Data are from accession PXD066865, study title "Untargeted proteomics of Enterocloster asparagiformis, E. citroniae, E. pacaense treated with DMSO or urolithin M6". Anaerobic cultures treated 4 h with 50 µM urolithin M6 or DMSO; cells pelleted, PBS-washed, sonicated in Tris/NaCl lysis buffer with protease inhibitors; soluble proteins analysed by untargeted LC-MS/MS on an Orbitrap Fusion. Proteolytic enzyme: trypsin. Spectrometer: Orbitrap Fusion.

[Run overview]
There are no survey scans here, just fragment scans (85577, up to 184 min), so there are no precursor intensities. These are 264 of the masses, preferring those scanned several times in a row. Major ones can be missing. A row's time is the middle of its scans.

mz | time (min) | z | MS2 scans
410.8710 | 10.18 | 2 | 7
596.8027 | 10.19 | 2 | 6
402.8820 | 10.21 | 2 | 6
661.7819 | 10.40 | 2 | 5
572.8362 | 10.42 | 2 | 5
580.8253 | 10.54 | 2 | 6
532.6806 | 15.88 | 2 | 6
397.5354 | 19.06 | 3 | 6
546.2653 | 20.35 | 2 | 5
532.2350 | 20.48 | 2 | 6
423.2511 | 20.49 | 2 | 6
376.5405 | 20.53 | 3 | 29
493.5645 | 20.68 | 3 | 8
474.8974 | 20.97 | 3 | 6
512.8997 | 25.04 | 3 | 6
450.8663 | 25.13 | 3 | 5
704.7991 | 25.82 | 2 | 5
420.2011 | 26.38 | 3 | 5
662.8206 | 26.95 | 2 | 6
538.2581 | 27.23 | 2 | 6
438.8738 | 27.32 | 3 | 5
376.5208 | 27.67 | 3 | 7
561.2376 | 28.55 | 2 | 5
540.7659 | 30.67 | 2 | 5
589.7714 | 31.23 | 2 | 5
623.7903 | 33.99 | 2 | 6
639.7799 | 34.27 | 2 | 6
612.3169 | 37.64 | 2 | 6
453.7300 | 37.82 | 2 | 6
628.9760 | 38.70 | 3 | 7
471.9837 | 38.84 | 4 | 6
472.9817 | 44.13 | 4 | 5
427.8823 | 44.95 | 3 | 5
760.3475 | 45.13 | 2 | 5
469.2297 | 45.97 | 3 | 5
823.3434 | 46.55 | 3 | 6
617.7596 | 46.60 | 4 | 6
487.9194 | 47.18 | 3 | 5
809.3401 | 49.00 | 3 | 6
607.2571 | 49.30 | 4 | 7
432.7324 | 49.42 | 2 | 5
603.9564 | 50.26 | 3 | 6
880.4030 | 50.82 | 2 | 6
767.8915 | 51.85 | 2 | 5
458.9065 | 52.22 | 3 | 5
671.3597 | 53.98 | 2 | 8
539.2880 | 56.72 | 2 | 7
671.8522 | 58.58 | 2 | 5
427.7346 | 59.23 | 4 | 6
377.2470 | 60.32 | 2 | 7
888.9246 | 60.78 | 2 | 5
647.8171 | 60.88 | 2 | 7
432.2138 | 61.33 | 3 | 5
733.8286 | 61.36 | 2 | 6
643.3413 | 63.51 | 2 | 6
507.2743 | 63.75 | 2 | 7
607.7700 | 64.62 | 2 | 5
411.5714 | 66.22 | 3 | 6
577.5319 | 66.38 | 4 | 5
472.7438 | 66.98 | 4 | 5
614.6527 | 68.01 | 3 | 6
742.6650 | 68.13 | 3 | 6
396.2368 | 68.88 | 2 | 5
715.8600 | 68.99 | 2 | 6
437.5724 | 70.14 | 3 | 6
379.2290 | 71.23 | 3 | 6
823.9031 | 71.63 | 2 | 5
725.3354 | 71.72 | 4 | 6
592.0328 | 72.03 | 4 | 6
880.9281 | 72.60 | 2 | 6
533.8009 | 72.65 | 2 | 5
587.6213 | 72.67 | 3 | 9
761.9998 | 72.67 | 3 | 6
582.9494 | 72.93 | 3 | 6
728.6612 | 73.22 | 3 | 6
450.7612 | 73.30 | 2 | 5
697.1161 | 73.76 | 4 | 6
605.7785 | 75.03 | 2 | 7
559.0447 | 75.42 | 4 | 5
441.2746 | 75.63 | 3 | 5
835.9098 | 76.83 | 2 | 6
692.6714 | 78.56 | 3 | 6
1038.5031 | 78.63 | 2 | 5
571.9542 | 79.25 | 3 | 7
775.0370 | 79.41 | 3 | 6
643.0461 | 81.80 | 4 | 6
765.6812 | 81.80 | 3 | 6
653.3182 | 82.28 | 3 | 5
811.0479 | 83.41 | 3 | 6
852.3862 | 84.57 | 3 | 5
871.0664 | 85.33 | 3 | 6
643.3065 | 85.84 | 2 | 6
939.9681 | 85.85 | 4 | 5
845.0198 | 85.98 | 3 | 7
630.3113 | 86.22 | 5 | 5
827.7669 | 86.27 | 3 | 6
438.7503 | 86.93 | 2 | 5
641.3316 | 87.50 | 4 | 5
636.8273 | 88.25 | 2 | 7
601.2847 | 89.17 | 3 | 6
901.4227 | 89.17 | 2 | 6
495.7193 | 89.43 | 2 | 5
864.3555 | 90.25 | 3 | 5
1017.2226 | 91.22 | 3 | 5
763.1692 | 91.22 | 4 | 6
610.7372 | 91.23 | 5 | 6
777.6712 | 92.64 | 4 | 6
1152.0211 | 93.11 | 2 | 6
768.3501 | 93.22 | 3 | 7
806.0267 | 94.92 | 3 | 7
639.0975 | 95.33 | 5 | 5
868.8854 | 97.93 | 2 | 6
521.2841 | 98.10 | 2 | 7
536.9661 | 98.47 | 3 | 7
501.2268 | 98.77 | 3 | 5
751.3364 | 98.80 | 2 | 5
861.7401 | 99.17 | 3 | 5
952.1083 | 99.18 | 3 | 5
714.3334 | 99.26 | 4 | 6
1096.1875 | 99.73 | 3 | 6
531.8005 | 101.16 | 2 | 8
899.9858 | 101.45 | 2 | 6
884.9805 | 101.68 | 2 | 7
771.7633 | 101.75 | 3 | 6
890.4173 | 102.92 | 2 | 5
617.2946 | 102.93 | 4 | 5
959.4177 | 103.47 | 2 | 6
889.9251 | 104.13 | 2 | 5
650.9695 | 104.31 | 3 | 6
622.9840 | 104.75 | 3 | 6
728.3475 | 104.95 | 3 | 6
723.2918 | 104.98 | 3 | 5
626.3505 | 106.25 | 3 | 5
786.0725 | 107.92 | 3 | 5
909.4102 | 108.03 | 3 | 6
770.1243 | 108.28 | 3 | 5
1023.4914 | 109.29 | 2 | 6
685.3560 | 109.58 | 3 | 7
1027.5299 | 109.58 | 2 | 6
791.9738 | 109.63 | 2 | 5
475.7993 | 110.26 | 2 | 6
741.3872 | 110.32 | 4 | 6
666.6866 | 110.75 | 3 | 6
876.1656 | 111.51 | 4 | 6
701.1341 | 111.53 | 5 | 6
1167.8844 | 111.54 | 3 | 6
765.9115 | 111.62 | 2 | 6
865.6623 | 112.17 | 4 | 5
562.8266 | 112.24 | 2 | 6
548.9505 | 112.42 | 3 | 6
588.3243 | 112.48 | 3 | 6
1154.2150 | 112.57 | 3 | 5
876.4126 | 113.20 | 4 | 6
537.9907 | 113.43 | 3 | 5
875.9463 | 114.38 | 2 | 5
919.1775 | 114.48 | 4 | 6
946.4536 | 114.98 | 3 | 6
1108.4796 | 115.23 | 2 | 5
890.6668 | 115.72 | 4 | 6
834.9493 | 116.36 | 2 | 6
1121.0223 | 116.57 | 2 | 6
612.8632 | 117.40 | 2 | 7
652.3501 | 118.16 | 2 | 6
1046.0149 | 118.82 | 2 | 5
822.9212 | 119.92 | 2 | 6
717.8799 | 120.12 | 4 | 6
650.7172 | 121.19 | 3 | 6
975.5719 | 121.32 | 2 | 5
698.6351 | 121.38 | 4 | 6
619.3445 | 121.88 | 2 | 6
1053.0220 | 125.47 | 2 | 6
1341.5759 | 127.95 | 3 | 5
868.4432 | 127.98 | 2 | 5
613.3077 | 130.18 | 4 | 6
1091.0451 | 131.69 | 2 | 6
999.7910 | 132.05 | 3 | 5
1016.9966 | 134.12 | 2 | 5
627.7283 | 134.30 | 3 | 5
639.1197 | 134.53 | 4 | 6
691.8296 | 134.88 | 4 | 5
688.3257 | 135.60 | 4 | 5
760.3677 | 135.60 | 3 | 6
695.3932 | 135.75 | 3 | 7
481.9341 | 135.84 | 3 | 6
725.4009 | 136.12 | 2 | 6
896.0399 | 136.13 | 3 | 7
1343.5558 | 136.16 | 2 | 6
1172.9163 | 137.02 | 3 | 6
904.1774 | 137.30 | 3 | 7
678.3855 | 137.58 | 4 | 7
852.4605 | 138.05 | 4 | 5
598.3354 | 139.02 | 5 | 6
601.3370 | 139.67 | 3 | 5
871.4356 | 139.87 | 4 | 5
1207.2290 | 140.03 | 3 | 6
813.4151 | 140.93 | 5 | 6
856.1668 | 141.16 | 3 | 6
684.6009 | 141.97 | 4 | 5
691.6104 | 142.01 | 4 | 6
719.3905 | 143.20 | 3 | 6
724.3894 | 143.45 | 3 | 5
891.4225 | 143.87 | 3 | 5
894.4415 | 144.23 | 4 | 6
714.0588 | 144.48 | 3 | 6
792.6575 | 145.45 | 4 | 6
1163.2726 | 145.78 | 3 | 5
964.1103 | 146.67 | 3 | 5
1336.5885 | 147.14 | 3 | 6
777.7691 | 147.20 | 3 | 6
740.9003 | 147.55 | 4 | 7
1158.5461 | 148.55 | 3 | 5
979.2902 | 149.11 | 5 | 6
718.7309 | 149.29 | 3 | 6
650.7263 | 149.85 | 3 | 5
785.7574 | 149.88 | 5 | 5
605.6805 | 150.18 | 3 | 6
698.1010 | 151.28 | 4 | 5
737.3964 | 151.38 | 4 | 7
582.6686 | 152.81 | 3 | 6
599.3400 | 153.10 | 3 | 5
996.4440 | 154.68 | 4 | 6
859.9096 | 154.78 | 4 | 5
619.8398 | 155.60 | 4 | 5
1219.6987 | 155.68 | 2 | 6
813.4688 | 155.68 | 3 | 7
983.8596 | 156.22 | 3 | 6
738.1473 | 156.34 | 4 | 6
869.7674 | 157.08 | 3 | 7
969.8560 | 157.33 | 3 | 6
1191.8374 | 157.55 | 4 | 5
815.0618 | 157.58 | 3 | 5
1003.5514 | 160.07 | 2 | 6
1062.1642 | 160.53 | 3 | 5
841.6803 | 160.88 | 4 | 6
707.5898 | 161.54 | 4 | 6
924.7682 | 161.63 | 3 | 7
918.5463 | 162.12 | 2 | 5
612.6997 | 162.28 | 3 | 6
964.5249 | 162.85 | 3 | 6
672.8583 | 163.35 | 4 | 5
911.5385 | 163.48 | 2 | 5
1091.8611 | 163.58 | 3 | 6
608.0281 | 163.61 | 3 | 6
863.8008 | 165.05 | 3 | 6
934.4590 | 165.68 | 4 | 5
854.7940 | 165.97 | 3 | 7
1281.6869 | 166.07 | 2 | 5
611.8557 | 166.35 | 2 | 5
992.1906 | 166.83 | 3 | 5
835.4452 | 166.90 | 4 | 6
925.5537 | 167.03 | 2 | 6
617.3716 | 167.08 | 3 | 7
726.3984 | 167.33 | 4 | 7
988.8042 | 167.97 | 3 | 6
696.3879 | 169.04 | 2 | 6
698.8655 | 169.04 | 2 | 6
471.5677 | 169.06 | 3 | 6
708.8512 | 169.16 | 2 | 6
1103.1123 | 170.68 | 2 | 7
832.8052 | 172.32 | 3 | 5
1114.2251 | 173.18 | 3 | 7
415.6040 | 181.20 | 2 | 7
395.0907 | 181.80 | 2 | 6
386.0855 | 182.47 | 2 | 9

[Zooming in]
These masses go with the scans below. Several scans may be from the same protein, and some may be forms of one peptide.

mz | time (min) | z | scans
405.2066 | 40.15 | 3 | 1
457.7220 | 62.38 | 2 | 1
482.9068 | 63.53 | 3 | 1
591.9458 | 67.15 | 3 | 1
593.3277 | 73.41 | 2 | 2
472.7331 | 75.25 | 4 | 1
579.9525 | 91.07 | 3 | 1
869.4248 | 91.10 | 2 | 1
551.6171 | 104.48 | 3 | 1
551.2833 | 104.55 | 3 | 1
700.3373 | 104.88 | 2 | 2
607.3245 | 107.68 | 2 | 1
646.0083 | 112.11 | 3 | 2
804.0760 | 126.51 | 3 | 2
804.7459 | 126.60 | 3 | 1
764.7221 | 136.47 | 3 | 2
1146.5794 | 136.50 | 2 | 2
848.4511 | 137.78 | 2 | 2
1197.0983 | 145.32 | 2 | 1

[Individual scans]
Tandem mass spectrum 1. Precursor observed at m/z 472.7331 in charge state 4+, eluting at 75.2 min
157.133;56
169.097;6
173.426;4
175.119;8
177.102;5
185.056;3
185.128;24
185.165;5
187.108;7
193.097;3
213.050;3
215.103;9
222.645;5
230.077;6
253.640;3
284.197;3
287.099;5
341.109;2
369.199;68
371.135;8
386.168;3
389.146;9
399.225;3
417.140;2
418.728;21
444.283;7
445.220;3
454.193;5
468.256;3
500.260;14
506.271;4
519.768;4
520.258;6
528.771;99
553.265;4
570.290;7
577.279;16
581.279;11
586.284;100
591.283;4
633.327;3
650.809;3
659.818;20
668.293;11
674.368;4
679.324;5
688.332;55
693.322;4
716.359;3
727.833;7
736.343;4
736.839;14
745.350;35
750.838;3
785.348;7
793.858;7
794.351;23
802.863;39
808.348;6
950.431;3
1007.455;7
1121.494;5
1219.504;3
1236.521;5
Sequences that fit:
- ALVDNGFDGYVRPDHGR: very strong, 99%
Peaks accounted for:
mz,ion
175.119,y1
369.199,y3
581.279,y5
418.728,y7++
500.260,y8++
528.771,y9++
586.284,y10++
659.818,y11++
688.332,y12++
745.350,y13++
802.863,y14++
185.128,b2
284.197,b3
399.225,b4
570.290,b6
519.768,y9-H2O++
520.258,y9-NH3++
577.279,y10-H2O++
650.809,y11-H2O++
679.324,y12-H2O++
736.343,y13-H2O++
736.839,y13-NH3++
793.858,y14-H2O++
794.351,y14-NH3++
553.265,b6-NH3
157.133,a2
187.108,VD-CO internal
215.103,VD internal
230.077,DN internal
287.099,DNG internal
386.168,VDNG internal
468.256,VRPD internal

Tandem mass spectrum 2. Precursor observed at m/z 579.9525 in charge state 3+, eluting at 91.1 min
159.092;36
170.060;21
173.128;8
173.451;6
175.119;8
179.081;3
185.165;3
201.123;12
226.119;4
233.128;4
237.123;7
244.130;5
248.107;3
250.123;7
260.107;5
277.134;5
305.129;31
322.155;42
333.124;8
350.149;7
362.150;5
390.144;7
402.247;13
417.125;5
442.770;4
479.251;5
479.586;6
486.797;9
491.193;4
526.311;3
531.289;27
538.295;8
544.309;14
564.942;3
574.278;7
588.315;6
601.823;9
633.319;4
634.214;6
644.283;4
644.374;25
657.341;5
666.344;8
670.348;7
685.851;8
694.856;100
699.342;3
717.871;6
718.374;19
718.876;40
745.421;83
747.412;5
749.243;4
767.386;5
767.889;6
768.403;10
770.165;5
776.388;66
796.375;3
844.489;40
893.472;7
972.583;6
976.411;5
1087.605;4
Sequences that fit:
- WYGEDDKVTLENIR: very strong, 99%
Peaks accounted for:
mz,ion
175.119,y1
402.247,y3
531.289,y4
644.374,y5
745.421,y6
844.489,y7
972.583,y8
486.797,y8++
1087.605,y9
544.309,y9++
601.823,y10++
666.344,y11++
694.856,y12++
776.388,y13++
350.149,b2
657.341,y11-H2O++
685.851,y12-H2O++
767.386,y13-H2O++
976.411,b8-NH3
322.155,a2
574.278,parent-NH3+++
173.128,VT-CO internal
201.123,VT internal
244.130,DK internal
417.125,GEDD internal
159.092,imm(W)
767.889,y13-H2O++ iso1

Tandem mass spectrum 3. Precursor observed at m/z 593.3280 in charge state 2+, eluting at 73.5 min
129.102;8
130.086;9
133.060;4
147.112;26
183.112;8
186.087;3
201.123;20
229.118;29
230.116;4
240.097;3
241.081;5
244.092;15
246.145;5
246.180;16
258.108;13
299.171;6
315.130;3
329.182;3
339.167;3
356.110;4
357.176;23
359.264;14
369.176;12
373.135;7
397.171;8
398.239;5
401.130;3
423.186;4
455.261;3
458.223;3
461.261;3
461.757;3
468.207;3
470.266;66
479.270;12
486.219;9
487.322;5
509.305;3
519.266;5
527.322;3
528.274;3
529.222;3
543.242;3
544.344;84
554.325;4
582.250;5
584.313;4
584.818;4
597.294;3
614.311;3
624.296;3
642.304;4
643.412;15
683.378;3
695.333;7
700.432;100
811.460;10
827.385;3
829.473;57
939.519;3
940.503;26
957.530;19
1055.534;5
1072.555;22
Sequences that fit:
- LDQEGVGQLVK: very strong, 99%
Peaks accounted for:
mz,ion
147.112,y1
246.180,y2
359.264,y3
487.322,y4
544.344,y5
643.412,y6
700.432,y7
829.473,y8
957.530,y9
479.270,y9++
1072.555,y10
229.118,b2
357.176,b3
486.219,b4
543.242,b5
642.304,b6
827.385,b8
129.102,y1-H2O
130.086,y1-NH3
527.322,y5-NH3
811.460,y8-H2O
939.519,y9-H2O
940.503,y9-NH3
470.266,y9-H2O++
1055.534,y10-NH3
528.274,y10-NH3++
339.167,b3-H2O
468.207,b4-H2O
624.296,b6-H2O
201.123,a2
329.182,a3
458.223,a4
614.311,a6
584.818,parent-NH3++
186.087,GQ internal
240.097,QE-H2O internal
244.092,DQ internal
258.108,QE internal
299.171,GQL internal
315.130,QEG internal
373.135,DQE internal
398.239,VGQL internal

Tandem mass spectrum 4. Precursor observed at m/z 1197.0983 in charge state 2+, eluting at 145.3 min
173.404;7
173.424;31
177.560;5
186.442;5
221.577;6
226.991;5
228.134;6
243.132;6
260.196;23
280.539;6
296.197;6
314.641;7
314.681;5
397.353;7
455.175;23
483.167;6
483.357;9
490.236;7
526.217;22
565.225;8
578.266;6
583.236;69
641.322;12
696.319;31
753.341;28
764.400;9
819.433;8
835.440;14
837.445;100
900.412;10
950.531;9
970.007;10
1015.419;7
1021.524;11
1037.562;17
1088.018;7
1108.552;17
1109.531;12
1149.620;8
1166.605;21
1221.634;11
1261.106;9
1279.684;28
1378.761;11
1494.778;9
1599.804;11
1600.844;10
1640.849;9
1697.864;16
Sequences that fit:
- [Gln->pyro-Glu]-QVEDAGLGFDVIESIPVHEDIK: very strong, 99%
Peaks accounted for:
mz,ion
260.196,y2
641.322,y5
837.445,y7
950.531,y8
1037.562,y9
1166.605,y10
1279.684,y11
1378.761,y12
1640.849,y14
1697.864,y15
970.007,y18++
455.175,b4
526.217,b5
583.236,b6
696.319,b7
753.341,b8
900.412,b9
1015.419,b10
819.433,y7-H2O
565.225,b6-H2O
228.134,GLG internal
243.132,IE internal

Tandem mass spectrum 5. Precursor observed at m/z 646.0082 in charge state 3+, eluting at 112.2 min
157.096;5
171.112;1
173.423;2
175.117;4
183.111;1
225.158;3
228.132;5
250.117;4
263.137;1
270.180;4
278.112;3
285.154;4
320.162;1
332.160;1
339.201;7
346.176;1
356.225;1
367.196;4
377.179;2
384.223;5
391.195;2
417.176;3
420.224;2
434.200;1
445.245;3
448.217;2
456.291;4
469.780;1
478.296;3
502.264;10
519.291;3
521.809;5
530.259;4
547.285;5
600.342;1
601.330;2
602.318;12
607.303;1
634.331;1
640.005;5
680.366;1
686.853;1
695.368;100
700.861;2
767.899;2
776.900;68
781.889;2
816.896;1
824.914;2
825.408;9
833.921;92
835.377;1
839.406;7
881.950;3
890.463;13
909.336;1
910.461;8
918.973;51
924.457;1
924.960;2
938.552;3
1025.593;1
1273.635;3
Sequences that fit:
- VGLNYVSC[+58.0055]SPFRVPIAR: strong, 90%
Peaks accounted for:
mz,ion
175.117,y1
456.291,y4
478.296,y8++
521.809,y9++
602.318,y10++
695.368,y12++
776.900,y13++
833.921,y14++
890.463,y15++
918.973,y16++
157.096,b2
270.180,b3
384.223,b4
547.285,b5
938.552,y8-NH3
469.780,y8-NH3++
1025.593,y9-NH3
1273.635,y11-NH3
686.853,y12-NH3++
767.899,y13-H2O++
824.914,y14-H2O++
825.408,y14-NH3++
881.950,y15-NH3++
910.461,y16-NH3++
367.196,b4-NH3
530.259,b5-NH3
519.291,a5
640.005,parent-H2O+++
171.112,GL internal
228.132,LN internal
250.117,NY-CO internal
263.137,YV internal
278.112,NY internal
285.154,GLN internal
332.160,SPF internal
377.179,NYV internal
391.195,LNY internal
448.217,GLNY internal

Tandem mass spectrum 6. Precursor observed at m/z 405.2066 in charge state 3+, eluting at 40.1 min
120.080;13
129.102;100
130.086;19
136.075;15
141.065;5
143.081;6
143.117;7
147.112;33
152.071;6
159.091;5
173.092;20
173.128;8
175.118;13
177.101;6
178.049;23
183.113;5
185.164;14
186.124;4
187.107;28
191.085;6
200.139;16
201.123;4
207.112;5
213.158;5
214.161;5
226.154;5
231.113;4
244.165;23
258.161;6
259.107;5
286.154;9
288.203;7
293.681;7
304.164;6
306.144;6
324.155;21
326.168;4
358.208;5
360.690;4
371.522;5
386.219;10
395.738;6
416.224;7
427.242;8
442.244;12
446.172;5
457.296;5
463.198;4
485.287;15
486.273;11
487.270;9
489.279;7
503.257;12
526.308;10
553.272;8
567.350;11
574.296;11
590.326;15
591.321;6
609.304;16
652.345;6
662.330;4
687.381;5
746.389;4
Sequences that fit: unidentified

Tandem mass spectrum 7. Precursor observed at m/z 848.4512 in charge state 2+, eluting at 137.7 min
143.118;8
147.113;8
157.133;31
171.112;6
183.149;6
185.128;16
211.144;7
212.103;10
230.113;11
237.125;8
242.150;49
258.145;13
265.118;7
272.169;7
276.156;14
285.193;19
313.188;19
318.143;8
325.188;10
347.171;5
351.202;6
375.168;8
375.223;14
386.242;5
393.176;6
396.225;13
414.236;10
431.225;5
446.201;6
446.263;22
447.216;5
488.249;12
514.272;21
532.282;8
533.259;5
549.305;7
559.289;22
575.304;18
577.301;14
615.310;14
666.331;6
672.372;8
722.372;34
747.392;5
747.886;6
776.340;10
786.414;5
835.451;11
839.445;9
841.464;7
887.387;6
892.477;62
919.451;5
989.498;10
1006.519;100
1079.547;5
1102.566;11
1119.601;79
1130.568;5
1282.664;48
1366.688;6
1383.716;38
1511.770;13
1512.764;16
Sequences that fit:
- ALGATYLNGLFEAVEK: very strong, 99%
Peaks accounted for:
mz,ion
147.113,y1
276.156,y2
375.223,y3
446.263,y4
575.304,y5
722.372,y6
835.451,y7
892.477,y8
1006.519,y9
1119.601,y10
1282.664,y11
1383.716,y12
1511.770,y14
185.128,b2
242.150,b3
313.188,b4
414.236,b5
577.301,b6
258.145,y2-H2O
989.498,y9-NH3
1102.566,y10-NH3
1366.688,y12-NH3
747.392,y14-H2O++
747.886,y14-NH3++
396.225,b5-H2O
559.289,b6-H2O
672.372,b7-H2O
786.414,b8-H2O
157.133,a2
285.193,a4
386.242,a5
549.305,a6
839.445,parent-H2O++
143.118,LG-CO internal
171.112,LG internal
212.103,GAT-H2O internal
230.113,GAT internal
237.125,TY-CO internal
265.118,TY internal
393.176,GATY internal
1512.764,y14 iso1

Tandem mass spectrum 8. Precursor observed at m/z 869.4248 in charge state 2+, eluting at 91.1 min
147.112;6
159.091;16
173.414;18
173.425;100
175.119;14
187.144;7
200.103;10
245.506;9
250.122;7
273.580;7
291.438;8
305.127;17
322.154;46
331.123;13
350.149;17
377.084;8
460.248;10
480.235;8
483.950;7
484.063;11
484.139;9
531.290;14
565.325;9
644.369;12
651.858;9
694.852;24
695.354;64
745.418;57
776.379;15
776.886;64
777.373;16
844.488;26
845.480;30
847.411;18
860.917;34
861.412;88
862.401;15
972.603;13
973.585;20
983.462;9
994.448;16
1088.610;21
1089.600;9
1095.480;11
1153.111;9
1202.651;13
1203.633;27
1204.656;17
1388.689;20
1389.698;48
Same neutral mass as scan 2, at another charge and at about the same time. Recurring here: that scan's b2, y1, y4, y5, y6, y7, y12++ and y13++.
Sequences that fit:
- WYGEDDKVTLENIR: very strong, 99%
Peaks accounted for:
mz,ion
175.119,y1
531.290,y4
644.369,y5
745.418,y6
844.488,y7
1388.689,y12
694.852,y12++
776.379,y13++
350.149,b2
322.154,a2
860.917,parent-NH3++
159.091,imm(W)

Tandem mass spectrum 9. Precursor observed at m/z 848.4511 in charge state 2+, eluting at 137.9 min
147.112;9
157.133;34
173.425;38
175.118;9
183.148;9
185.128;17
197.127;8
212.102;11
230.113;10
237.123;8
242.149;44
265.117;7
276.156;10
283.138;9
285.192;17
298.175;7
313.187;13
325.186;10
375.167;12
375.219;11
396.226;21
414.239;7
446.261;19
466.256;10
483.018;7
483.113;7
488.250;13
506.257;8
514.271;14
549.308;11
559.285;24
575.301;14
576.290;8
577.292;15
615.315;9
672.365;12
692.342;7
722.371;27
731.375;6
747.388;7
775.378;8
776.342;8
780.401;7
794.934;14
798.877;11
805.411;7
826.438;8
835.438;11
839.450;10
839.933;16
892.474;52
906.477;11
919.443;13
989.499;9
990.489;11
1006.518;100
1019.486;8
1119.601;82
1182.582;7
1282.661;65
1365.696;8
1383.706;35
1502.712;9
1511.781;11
The same precursor as scan 7 and at about the same time. Shared peaks include scan 7's y5, y6, y8, y9, y10, y11, y12 and y14.
Sequences that fit:
- ALGATYLNGLFEAVEK: very strong, 99%
Peaks accounted for:
mz,ion
147.112,y1
276.156,y2
375.219,y3
446.261,y4
575.301,y5
722.371,y6
892.474,y8
1006.518,y9
1119.601,y10
1282.661,y11
1383.706,y12
1511.781,y14
185.128,b2
242.149,b3
313.187,b4
414.239,b5
577.292,b6
989.499,y9-NH3
1365.696,y12-H2O
747.388,y14-H2O++
396.226,b5-H2O
559.285,b6-H2O
672.365,b7-H2O
157.133,a2
285.192,a4
839.450,parent-H2O++
839.933,parent-NH3++
212.102,GAT-H2O internal
230.113,GAT internal
237.123,TY-CO internal
265.117,TY internal

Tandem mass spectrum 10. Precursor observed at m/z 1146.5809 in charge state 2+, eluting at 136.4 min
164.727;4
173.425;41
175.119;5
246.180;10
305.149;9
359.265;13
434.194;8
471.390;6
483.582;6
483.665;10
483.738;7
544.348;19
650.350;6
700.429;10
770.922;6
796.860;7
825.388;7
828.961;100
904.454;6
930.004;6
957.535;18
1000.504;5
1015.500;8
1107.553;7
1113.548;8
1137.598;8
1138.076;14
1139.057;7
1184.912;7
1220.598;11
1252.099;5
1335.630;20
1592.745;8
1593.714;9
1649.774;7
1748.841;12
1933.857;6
Relative to scan 3, the neutral mass is about 1106.51 Da heavier. The peaks in common include that scan's y2, y3, y5, y7 and y9. Shifted by that mass: scan 3's b2 to 1335.630 (b11 here), b4 to 1592.745 (b13 here), b5 to 1649.774 (b14 here), b6 to 1748.841 (b15 here), b8 to 1933.857 (b17 here).
Sequences that fit:
- [Formyl]-IYESDPFARLDQEGVGQLVK: strong, 85%
Peaks accounted for:
mz,ion
246.180,y2
359.265,y3
544.348,y5
700.429,y7
957.535,y9
828.961,y15++
930.004,y17++
305.149,b2
434.194,b3
1220.598,b10
1335.630,b11
1592.745,b13
796.860,b13++
1649.774,b14
825.388,b14++
1748.841,b15
1933.857,b17
1138.076,parent-NH3++

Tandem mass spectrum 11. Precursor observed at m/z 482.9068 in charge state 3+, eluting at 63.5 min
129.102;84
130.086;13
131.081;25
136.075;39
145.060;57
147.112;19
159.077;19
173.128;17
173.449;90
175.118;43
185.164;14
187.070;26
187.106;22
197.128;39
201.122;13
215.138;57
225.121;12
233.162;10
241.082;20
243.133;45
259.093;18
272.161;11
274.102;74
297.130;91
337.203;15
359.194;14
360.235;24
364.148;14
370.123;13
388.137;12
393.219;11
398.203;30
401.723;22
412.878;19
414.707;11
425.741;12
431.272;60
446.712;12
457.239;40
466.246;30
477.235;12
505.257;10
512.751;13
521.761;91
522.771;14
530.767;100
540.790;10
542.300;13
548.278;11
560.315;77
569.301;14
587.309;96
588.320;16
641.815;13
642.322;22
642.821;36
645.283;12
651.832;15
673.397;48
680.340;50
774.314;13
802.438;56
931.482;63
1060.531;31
Sequences that fit:
- SGEIEEELEAGKR: very strong, 99%
Peaks accounted for:
mz,ion
175.118,y1
360.235,y3
431.272,y4
560.315,y5
673.397,y6
337.203,y6++
802.438,y7
401.723,y7++
931.482,y8
466.246,y8++
1060.531,y9
530.767,y9++
587.309,y10++
651.832,y11++
680.340,y12++
145.060,b2
274.102,b3
774.314,b7
542.300,y5-H2O
457.239,y8-H2O++
521.761,y9-H2O++
642.821,y11-H2O++
477.235,parent-NH3+++
159.077,GE-CO internal
187.070,GE internal
215.138,EI-CO internal
225.121,EI-H2O internal
241.082,EE-H2O internal
243.133,EI internal
259.093,EE internal
370.123,EEE-H2O internal
388.137,EEE internal

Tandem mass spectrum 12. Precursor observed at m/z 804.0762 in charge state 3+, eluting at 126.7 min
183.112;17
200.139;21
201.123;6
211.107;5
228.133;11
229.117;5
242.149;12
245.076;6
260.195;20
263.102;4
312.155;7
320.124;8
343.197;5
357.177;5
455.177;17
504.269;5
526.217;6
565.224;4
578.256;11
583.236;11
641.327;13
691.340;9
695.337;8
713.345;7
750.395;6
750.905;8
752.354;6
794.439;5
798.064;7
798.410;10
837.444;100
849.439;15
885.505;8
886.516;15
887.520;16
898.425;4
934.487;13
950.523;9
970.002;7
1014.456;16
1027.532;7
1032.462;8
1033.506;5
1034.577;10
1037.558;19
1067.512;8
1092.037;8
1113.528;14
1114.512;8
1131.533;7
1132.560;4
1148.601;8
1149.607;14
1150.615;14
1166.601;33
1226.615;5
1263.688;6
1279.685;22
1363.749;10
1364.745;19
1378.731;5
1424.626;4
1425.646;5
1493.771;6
Relative to scan 4, the neutral mass is about 17.02 Da heavier. Shared peaks include scan 4's y5, y7, y8, y9, y10, y11, y12 and y18++. Shifted by that mass: scan 4's b7 to 713.345, b10 to 1032.462.
Sequences that fit:
- QVEDAGLGFDVIESIPVHEDIK: very strong, 99%
Peaks accounted for:
mz,ion
260.195,y2
504.269,y4
641.327,y5
837.444,y7
950.523,y8
1037.558,y9
1166.601,y10
1279.685,y11
1378.731,y12
1493.771,y13
849.439,y15++
934.487,y17++
970.002,y18++
1027.532,y19++
1092.037,y20++
228.133,b2
357.177,b3
713.345,b7
1032.462,b10
1131.533,b11
1132.560,b21++
312.155,y5-H2O++
1148.601,y10-H2O
211.107,b2-NH3
455.177,b4-NH3
526.217,b5-NH3
583.236,b6-NH3
695.337,b7-H2O
752.354,b8-H2O
1014.456,b10-H2O
1113.528,b11-H2O
1114.512,b11-NH3
1226.615,b12-H2O
1067.512,b20-NH3++
200.139,a2
798.064,parent-H2O+++
798.410,parent-NH3+++
183.112,SI-H2O internal
201.123,SI internal
229.117,VE internal
242.149,AGL internal
245.076,ED internal
263.102,FD internal
320.124,GFD internal
578.256,PVHED internal
691.340,PVHEDI internal

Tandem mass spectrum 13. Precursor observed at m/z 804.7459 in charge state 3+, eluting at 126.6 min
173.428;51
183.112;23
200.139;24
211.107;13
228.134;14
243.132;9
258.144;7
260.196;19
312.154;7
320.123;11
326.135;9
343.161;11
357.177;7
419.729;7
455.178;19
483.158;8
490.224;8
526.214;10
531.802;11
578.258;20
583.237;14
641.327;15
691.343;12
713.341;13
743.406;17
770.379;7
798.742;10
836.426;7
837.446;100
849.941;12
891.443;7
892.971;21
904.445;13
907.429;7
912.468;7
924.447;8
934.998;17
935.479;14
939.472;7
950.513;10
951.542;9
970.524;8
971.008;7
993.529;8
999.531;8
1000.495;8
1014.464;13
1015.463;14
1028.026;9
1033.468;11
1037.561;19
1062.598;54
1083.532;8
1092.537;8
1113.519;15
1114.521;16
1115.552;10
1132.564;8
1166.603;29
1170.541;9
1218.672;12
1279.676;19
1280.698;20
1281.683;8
Sequences that fit:
- QVEDAGLGFDVIESIPVHEDIK picked at isotope +2: very strong, 99%
Peaks accounted for:
mz,ion
260.196,y2
641.327,y5
837.446,y7
950.513,y8
1037.561,y9
1166.603,y10
1279.676,y11
228.134,b2
357.177,b3
713.341,b7
770.379,b8
1132.564,b21++
1083.532,y20-NH3++
211.107,b2-NH3
455.178,b4-NH3
526.214,b5-NH3
583.237,b6-NH3
1014.464,b10-H2O
1113.519,b11-H2O
1114.521,b11-NH3
200.139,a2
243.132,IE internal
320.123,GFD internal
578.258,PVHED internal
691.343,PVHEDI internal
1015.463,b10-H2O iso1

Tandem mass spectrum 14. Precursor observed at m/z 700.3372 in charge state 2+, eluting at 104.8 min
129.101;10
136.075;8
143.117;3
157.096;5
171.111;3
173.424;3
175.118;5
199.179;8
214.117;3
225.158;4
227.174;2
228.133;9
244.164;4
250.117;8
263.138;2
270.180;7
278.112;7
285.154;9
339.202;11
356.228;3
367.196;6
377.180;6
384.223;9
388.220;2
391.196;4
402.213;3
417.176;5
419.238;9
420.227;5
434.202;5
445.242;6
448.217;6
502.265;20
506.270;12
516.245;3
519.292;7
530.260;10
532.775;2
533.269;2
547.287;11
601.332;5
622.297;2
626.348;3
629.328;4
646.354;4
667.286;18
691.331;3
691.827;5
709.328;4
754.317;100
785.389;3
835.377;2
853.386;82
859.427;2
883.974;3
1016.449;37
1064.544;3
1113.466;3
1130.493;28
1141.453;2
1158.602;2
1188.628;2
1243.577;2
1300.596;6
Against scan 5, this peptide measures about 536.34 Da lighter. The peaks in common include that scan's b2, b3, b4, b5 and y1. Moved by the same mass, divided by the ion's charge: that scan's y15++ to 622.297 (y10++ here).
Sequences that fit:
- VGLNYVSC[+58.0055]SPFR: strong, 90%
Peaks accounted for:
mz,ion
175.118,y1
419.238,y3
506.270,y4
667.286,y5
754.317,y6
853.386,y7
1016.449,y8
1130.493,y9
1243.577,y10
622.297,y10++
1300.596,y11
157.096,b2
270.180,b3
384.223,b4
547.287,b5
646.354,b6
402.213,y3-NH3
835.377,y7-H2O
1113.466,y9-NH3
367.196,b4-NH3
530.260,b5-NH3
629.328,b6-NH3
129.101,a2
356.228,a4
519.292,a5
691.331,parent-H2O++
691.827,parent-NH3++
143.117,GL-CO internal
171.111,GL internal
228.133,LN internal
250.117,NY-CO internal
263.138,YV internal
278.112,NY internal
285.154,GLN internal
377.180,NYV internal
391.196,LNY internal
448.217,GLNY internal
136.075,imm(Y)

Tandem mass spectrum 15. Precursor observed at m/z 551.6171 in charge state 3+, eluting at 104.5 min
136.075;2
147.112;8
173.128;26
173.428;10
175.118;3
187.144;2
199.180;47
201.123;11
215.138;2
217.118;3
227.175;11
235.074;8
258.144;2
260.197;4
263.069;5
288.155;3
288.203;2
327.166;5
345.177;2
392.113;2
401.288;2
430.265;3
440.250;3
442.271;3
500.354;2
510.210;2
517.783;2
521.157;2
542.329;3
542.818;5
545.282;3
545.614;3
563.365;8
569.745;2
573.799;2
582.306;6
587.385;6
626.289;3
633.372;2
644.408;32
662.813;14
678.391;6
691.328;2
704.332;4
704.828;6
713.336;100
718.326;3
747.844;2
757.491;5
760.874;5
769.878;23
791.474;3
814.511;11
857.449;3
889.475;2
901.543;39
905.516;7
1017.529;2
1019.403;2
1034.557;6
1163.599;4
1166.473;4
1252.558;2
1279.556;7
Sequences that fit:
- IITC[+58.0055]EENLDRFLK picked at isotope +1: strong, 90%
Peaks accounted for:
mz,ion
147.112,y1
260.197,y2
563.365,y4
678.391,y5
791.474,y6
905.516,y7
1034.557,y8
517.783,y8++
1163.599,y9
582.306,y9++
662.813,y10++
713.336,y11++
769.878,y12++
227.175,b2
1017.529,y8-NH3
704.332,y11-H2O++
704.828,y11-NH3++
760.874,y12-H2O++
199.180,a2
545.282,parent-H2O+++
187.144,IT-CO internal
215.138,IT internal
235.074,TC[+58.0055]-CO internal
263.069,TC[+58.0055] internal
392.113,TC[+58.0055]E internal
521.157,TC[+58.0055]EE internal
545.614,parent-H2O+++ iso1

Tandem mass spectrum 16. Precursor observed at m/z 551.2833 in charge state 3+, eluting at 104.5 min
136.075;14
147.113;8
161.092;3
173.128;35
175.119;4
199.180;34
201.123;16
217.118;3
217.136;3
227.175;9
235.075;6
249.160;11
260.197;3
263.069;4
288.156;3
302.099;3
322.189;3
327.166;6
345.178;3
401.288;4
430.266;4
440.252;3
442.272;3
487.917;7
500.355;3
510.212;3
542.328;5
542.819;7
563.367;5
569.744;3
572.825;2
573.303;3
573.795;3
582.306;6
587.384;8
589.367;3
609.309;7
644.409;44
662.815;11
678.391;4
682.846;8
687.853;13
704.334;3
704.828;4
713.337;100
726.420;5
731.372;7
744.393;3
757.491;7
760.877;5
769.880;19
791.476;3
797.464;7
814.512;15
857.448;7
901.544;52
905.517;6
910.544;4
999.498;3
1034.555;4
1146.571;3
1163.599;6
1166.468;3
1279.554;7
Sequences that fit:
- IITC[+58.0055]EENLDRFLK: strong, 90%
Peaks accounted for:
mz,ion
147.113,y1
260.197,y2
563.367,y4
678.391,y5
791.476,y6
905.517,y7
1034.555,y8
1163.599,y9
582.306,y9++
662.815,y10++
713.337,y11++
769.880,y12++
227.175,b2
1146.571,y9-NH3
573.303,y9-H2O++
573.795,y9-NH3++
704.334,y11-H2O++
704.828,y11-NH3++
760.877,y12-H2O++
199.180,a2

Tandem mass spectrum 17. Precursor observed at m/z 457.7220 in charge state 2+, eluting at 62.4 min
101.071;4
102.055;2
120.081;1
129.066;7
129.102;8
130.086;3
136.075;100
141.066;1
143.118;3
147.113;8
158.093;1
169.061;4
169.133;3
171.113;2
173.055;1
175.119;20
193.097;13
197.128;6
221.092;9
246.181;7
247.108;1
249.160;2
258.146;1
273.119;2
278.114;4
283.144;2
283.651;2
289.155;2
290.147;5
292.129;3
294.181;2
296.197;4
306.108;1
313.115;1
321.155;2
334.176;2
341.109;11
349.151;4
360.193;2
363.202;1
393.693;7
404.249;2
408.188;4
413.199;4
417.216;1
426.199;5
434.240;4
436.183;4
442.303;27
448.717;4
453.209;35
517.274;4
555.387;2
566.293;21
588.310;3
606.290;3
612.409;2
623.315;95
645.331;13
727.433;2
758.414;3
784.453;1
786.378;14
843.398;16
Sequences that fit:
- AGYGLYDR: very strong, 99%
Peaks accounted for:
mz,ion
175.119,y1
290.147,y2
453.209,y3
566.293,y4
283.651,y4++
623.315,y5
786.378,y6
393.693,y6++
843.398,y7
129.066,b2
292.129,b3
349.151,b4
158.093,y1-NH3
273.119,y2-NH3
436.183,y3-NH3
606.290,y5-NH3
413.199,y7-H2O++
101.071,a2
321.155,a4
448.717,parent-H2O++
143.118,GL-CO internal
171.113,GL internal
193.097,GY-CO internal
221.092,GY internal
278.114,GYG internal
334.176,YGL internal
136.075,imm(Y)

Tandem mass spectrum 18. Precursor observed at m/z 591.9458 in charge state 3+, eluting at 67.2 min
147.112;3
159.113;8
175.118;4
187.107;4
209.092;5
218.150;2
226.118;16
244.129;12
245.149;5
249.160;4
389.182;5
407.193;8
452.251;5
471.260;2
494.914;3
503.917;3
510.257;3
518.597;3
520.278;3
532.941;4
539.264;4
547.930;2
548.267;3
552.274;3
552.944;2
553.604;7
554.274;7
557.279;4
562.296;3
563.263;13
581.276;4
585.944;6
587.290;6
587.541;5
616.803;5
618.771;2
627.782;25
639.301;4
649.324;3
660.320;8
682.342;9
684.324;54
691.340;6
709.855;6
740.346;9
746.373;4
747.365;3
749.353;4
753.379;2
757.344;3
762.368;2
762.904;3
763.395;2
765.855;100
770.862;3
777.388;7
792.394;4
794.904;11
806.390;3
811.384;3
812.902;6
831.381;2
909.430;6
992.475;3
Sequences that fit:
- DKYIENYC[+58.0055]ENIRR: strong, 90%
Peaks accounted for:
mz,ion
175.118,y1
563.263,y8++
627.782,y9++
684.324,y10++
765.855,y11++
553.604,y12+++
244.129,b2
407.193,b3
520.278,b4
649.324,b5
831.381,y6-NH3
618.771,y9-H2O++
757.344,y11-NH3++
226.118,b2-H2O
389.182,b3-H2O
585.944,parent-H2O+++

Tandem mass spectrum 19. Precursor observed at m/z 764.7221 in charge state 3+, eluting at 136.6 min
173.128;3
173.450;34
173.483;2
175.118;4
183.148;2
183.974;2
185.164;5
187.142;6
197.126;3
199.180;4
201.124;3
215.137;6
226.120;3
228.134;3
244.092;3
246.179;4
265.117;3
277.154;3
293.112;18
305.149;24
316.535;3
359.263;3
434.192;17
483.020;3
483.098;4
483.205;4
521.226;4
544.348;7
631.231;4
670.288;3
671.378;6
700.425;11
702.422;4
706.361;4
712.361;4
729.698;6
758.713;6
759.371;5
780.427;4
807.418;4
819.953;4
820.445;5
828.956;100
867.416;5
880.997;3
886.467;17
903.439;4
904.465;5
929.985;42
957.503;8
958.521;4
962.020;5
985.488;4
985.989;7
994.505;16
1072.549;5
The same neutral mass as scan 10, at another charge and at about the same time. Shared peaks include scan 10's b2, b3, y2, y3, y5, y7, y15++ and y17++.
Sequences that fit:
- [Formyl]-IYESDPFARLDQEGVGQLVK: moderate, 80%
Peaks accounted for:
mz,ion
246.179,y2
359.263,y3
544.348,y5
700.425,y7
1072.549,y10
671.378,y12++
780.427,y14++
828.956,y15++
886.467,y16++
929.985,y17++
994.505,y18++
305.149,b2
434.192,b3
521.226,b4
819.953,y15-H2O++
820.445,y15-NH3++
985.488,y18-H2O++
985.989,y18-NH3++
277.154,a2
758.713,parent-H2O+++
244.092,DQ internal
265.117,YE-CO internal
293.112,YE internal

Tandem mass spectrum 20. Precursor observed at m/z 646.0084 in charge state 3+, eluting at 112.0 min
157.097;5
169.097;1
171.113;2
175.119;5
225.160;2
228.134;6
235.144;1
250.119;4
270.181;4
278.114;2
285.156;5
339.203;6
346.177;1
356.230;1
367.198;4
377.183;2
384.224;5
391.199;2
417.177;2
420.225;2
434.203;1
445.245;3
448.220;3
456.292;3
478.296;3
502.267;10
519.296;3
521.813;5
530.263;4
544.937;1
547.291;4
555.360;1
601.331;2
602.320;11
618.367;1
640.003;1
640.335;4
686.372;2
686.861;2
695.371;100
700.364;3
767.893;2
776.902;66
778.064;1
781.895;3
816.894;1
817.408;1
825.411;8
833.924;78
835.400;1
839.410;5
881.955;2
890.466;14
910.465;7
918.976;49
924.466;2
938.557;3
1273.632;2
Same precursor as scan 5 and at about the same time. Recurring here: that scan's y8++, y9++, y10++, y12++, y13++, y14++, y15++ and y16++.
Sequences that fit:
- VGLNYVSC[+58.0055]SPFRVPIAR: strong, 90%
Peaks accounted for:
mz,ion
175.119,y1
456.292,y4
555.360,y5
356.230,y6++
478.296,y8++
521.813,y9++
602.320,y10++
695.371,y12++
776.902,y13++
833.924,y14++
890.466,y15++
918.976,y16++
157.097,b2
270.181,b3
384.224,b4
547.291,b5
938.557,y8-NH3
1273.632,y11-NH3
686.372,y12-H2O++
686.861,y12-NH3++
767.893,y13-H2O++
825.411,y14-NH3++
881.955,y15-NH3++
910.465,y16-NH3++
367.198,b4-NH3
530.263,b5-NH3
519.296,a5
640.003,parent-H2O+++
640.335,parent-NH3+++
171.113,GL internal
228.134,LN internal
250.119,NY-CO internal
278.114,NY internal
285.156,GLN internal
377.183,NYV internal
391.199,LNY internal
448.220,GLNY internal

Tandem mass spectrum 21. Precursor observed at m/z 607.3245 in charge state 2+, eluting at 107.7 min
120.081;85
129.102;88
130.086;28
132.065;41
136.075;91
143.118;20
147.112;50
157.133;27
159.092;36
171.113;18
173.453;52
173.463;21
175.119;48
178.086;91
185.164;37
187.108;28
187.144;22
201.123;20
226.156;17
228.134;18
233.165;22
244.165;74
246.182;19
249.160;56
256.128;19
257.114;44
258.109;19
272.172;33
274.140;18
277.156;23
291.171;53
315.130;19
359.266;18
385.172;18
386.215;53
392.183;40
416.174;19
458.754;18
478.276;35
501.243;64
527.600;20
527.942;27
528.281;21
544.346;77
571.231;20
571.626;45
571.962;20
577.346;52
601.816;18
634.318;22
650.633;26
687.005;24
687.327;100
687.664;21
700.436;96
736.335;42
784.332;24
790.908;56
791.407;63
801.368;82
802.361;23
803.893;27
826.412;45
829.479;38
Compared with scan 3, this peptide measures about 27.99 Da heavier. Shared peaks include scan 3's y1, y2, y3, y5, y7 and y8. Shifted by that mass: scan 3's b2 to 257.114, b3 to 385.172, b5 to 571.231.
Sequences that fit:
- [Formyl]-LDQEGVGQLVK: strong, 90%
Peaks accounted for:
mz,ion
147.112,y1
246.182,y2
359.266,y3
544.346,y5
700.436,y7
829.479,y8
257.114,b2
385.172,b3
571.231,b5
129.102,y1-H2O
130.086,y1-NH3

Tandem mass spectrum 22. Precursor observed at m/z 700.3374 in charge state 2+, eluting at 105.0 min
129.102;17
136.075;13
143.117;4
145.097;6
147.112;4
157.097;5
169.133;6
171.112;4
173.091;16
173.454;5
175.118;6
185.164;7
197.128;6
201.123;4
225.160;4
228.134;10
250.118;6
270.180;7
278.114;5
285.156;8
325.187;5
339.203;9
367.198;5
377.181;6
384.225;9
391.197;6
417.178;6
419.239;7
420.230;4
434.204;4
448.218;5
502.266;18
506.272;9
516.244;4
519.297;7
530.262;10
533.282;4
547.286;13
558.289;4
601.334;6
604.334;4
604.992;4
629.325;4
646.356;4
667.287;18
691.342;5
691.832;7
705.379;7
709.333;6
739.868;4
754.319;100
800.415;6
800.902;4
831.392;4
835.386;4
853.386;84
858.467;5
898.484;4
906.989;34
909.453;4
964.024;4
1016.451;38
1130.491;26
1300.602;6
The same precursor as scan 14 and at about the same time. The peaks in common include that scan's y3, y4, y5, y6, y7, y8, y9 and y11.
Sequences that fit:
- VGLNYVSC[+58.0055]SPFR: strong, 90%
Peaks accounted for:
mz,ion
175.118,y1
419.239,y3
506.272,y4
667.287,y5
754.319,y6
853.386,y7
1016.451,y8
1130.491,y9
1300.602,y11
157.097,b2
270.180,b3
384.225,b4
547.286,b5
646.356,b6
367.198,b4-NH3
530.262,b5-NH3
629.325,b6-NH3
129.102,a2
143.117,GL-CO internal
171.112,GL internal
228.134,LN internal
250.118,NY-CO internal
278.114,NY internal
285.156,GLN internal
377.181,NYV internal
391.197,LNY internal
448.218,GLNY internal
136.075,imm(Y)

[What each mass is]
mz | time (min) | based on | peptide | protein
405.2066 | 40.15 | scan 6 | unknown | -
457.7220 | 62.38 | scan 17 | AGYGLYDR | uxuA
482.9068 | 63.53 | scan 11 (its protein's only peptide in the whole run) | SGEIEEELEAGKR | rsmG (rests on one peptide)
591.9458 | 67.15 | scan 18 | DKYIENYC[+58.0055]ENIRR | uxuA
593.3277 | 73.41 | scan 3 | LDQEGVGQLVK | ppdK
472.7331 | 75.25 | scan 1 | ALVDNGFDGYVRPDHGR | uxuA
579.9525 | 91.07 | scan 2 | WYGEDDKVTLENIR | uxuA
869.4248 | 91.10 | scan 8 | WYGEDDKVTLENIR | uxuA
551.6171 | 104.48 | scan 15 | IITC[+58.0055]EENLDRFLK picked at isotope +1 | uxuA
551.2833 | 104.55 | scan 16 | IITC[+58.0055]EENLDRFLK | uxuA
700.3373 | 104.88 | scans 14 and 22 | VGLNYVSC[+58.0055]SPFR | ppdK
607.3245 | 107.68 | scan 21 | [Formyl]-LDQEGVGQLVK | ppdK
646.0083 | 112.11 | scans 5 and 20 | VGLNYVSC[+58.0055]SPFRVPIAR | ppdK
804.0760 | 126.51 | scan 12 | QVEDAGLGFDVIESIPVHEDIK | uxuA
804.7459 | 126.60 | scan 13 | QVEDAGLGFDVIESIPVHEDIK picked at isotope +2 | uxuA
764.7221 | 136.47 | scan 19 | [Formyl]-IYESDPFARLDQEGVGQLVK (uncertain) | ppdK, if the peptide is right
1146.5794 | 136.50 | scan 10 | [Formyl]-IYESDPFARLDQEGVGQLVK | ppdK
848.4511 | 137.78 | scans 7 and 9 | ALGATYLNGLFEAVEK | uxuA
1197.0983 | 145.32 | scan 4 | [Gln->pyro-Glu]-QVEDAGLGFDVIESIPVHEDIK | uxuA

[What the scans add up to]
- Scans 1, 2, 4, 7, 8, 9, 12, 13, 15, 16, 17 and 18: 7 peptides of Mannonate dehydratase (uxuA, A0A3E2VIT0, Enterocloster citroniae). These scans cover residues 7-20, 52-73, 80-92, 214-226, 298-314 and 323-346 of its 349 residues.
- Scans 3, 5, 10, 14, 20, 21 and 22: 4 peptides of Pyruvate, phosphate dikinase (ppdK, C0CX47, [Clostridium] asparagiforme). These scans cover residues 796-815 and 849-865 of its 876 residues. Scan 19 may belong here too.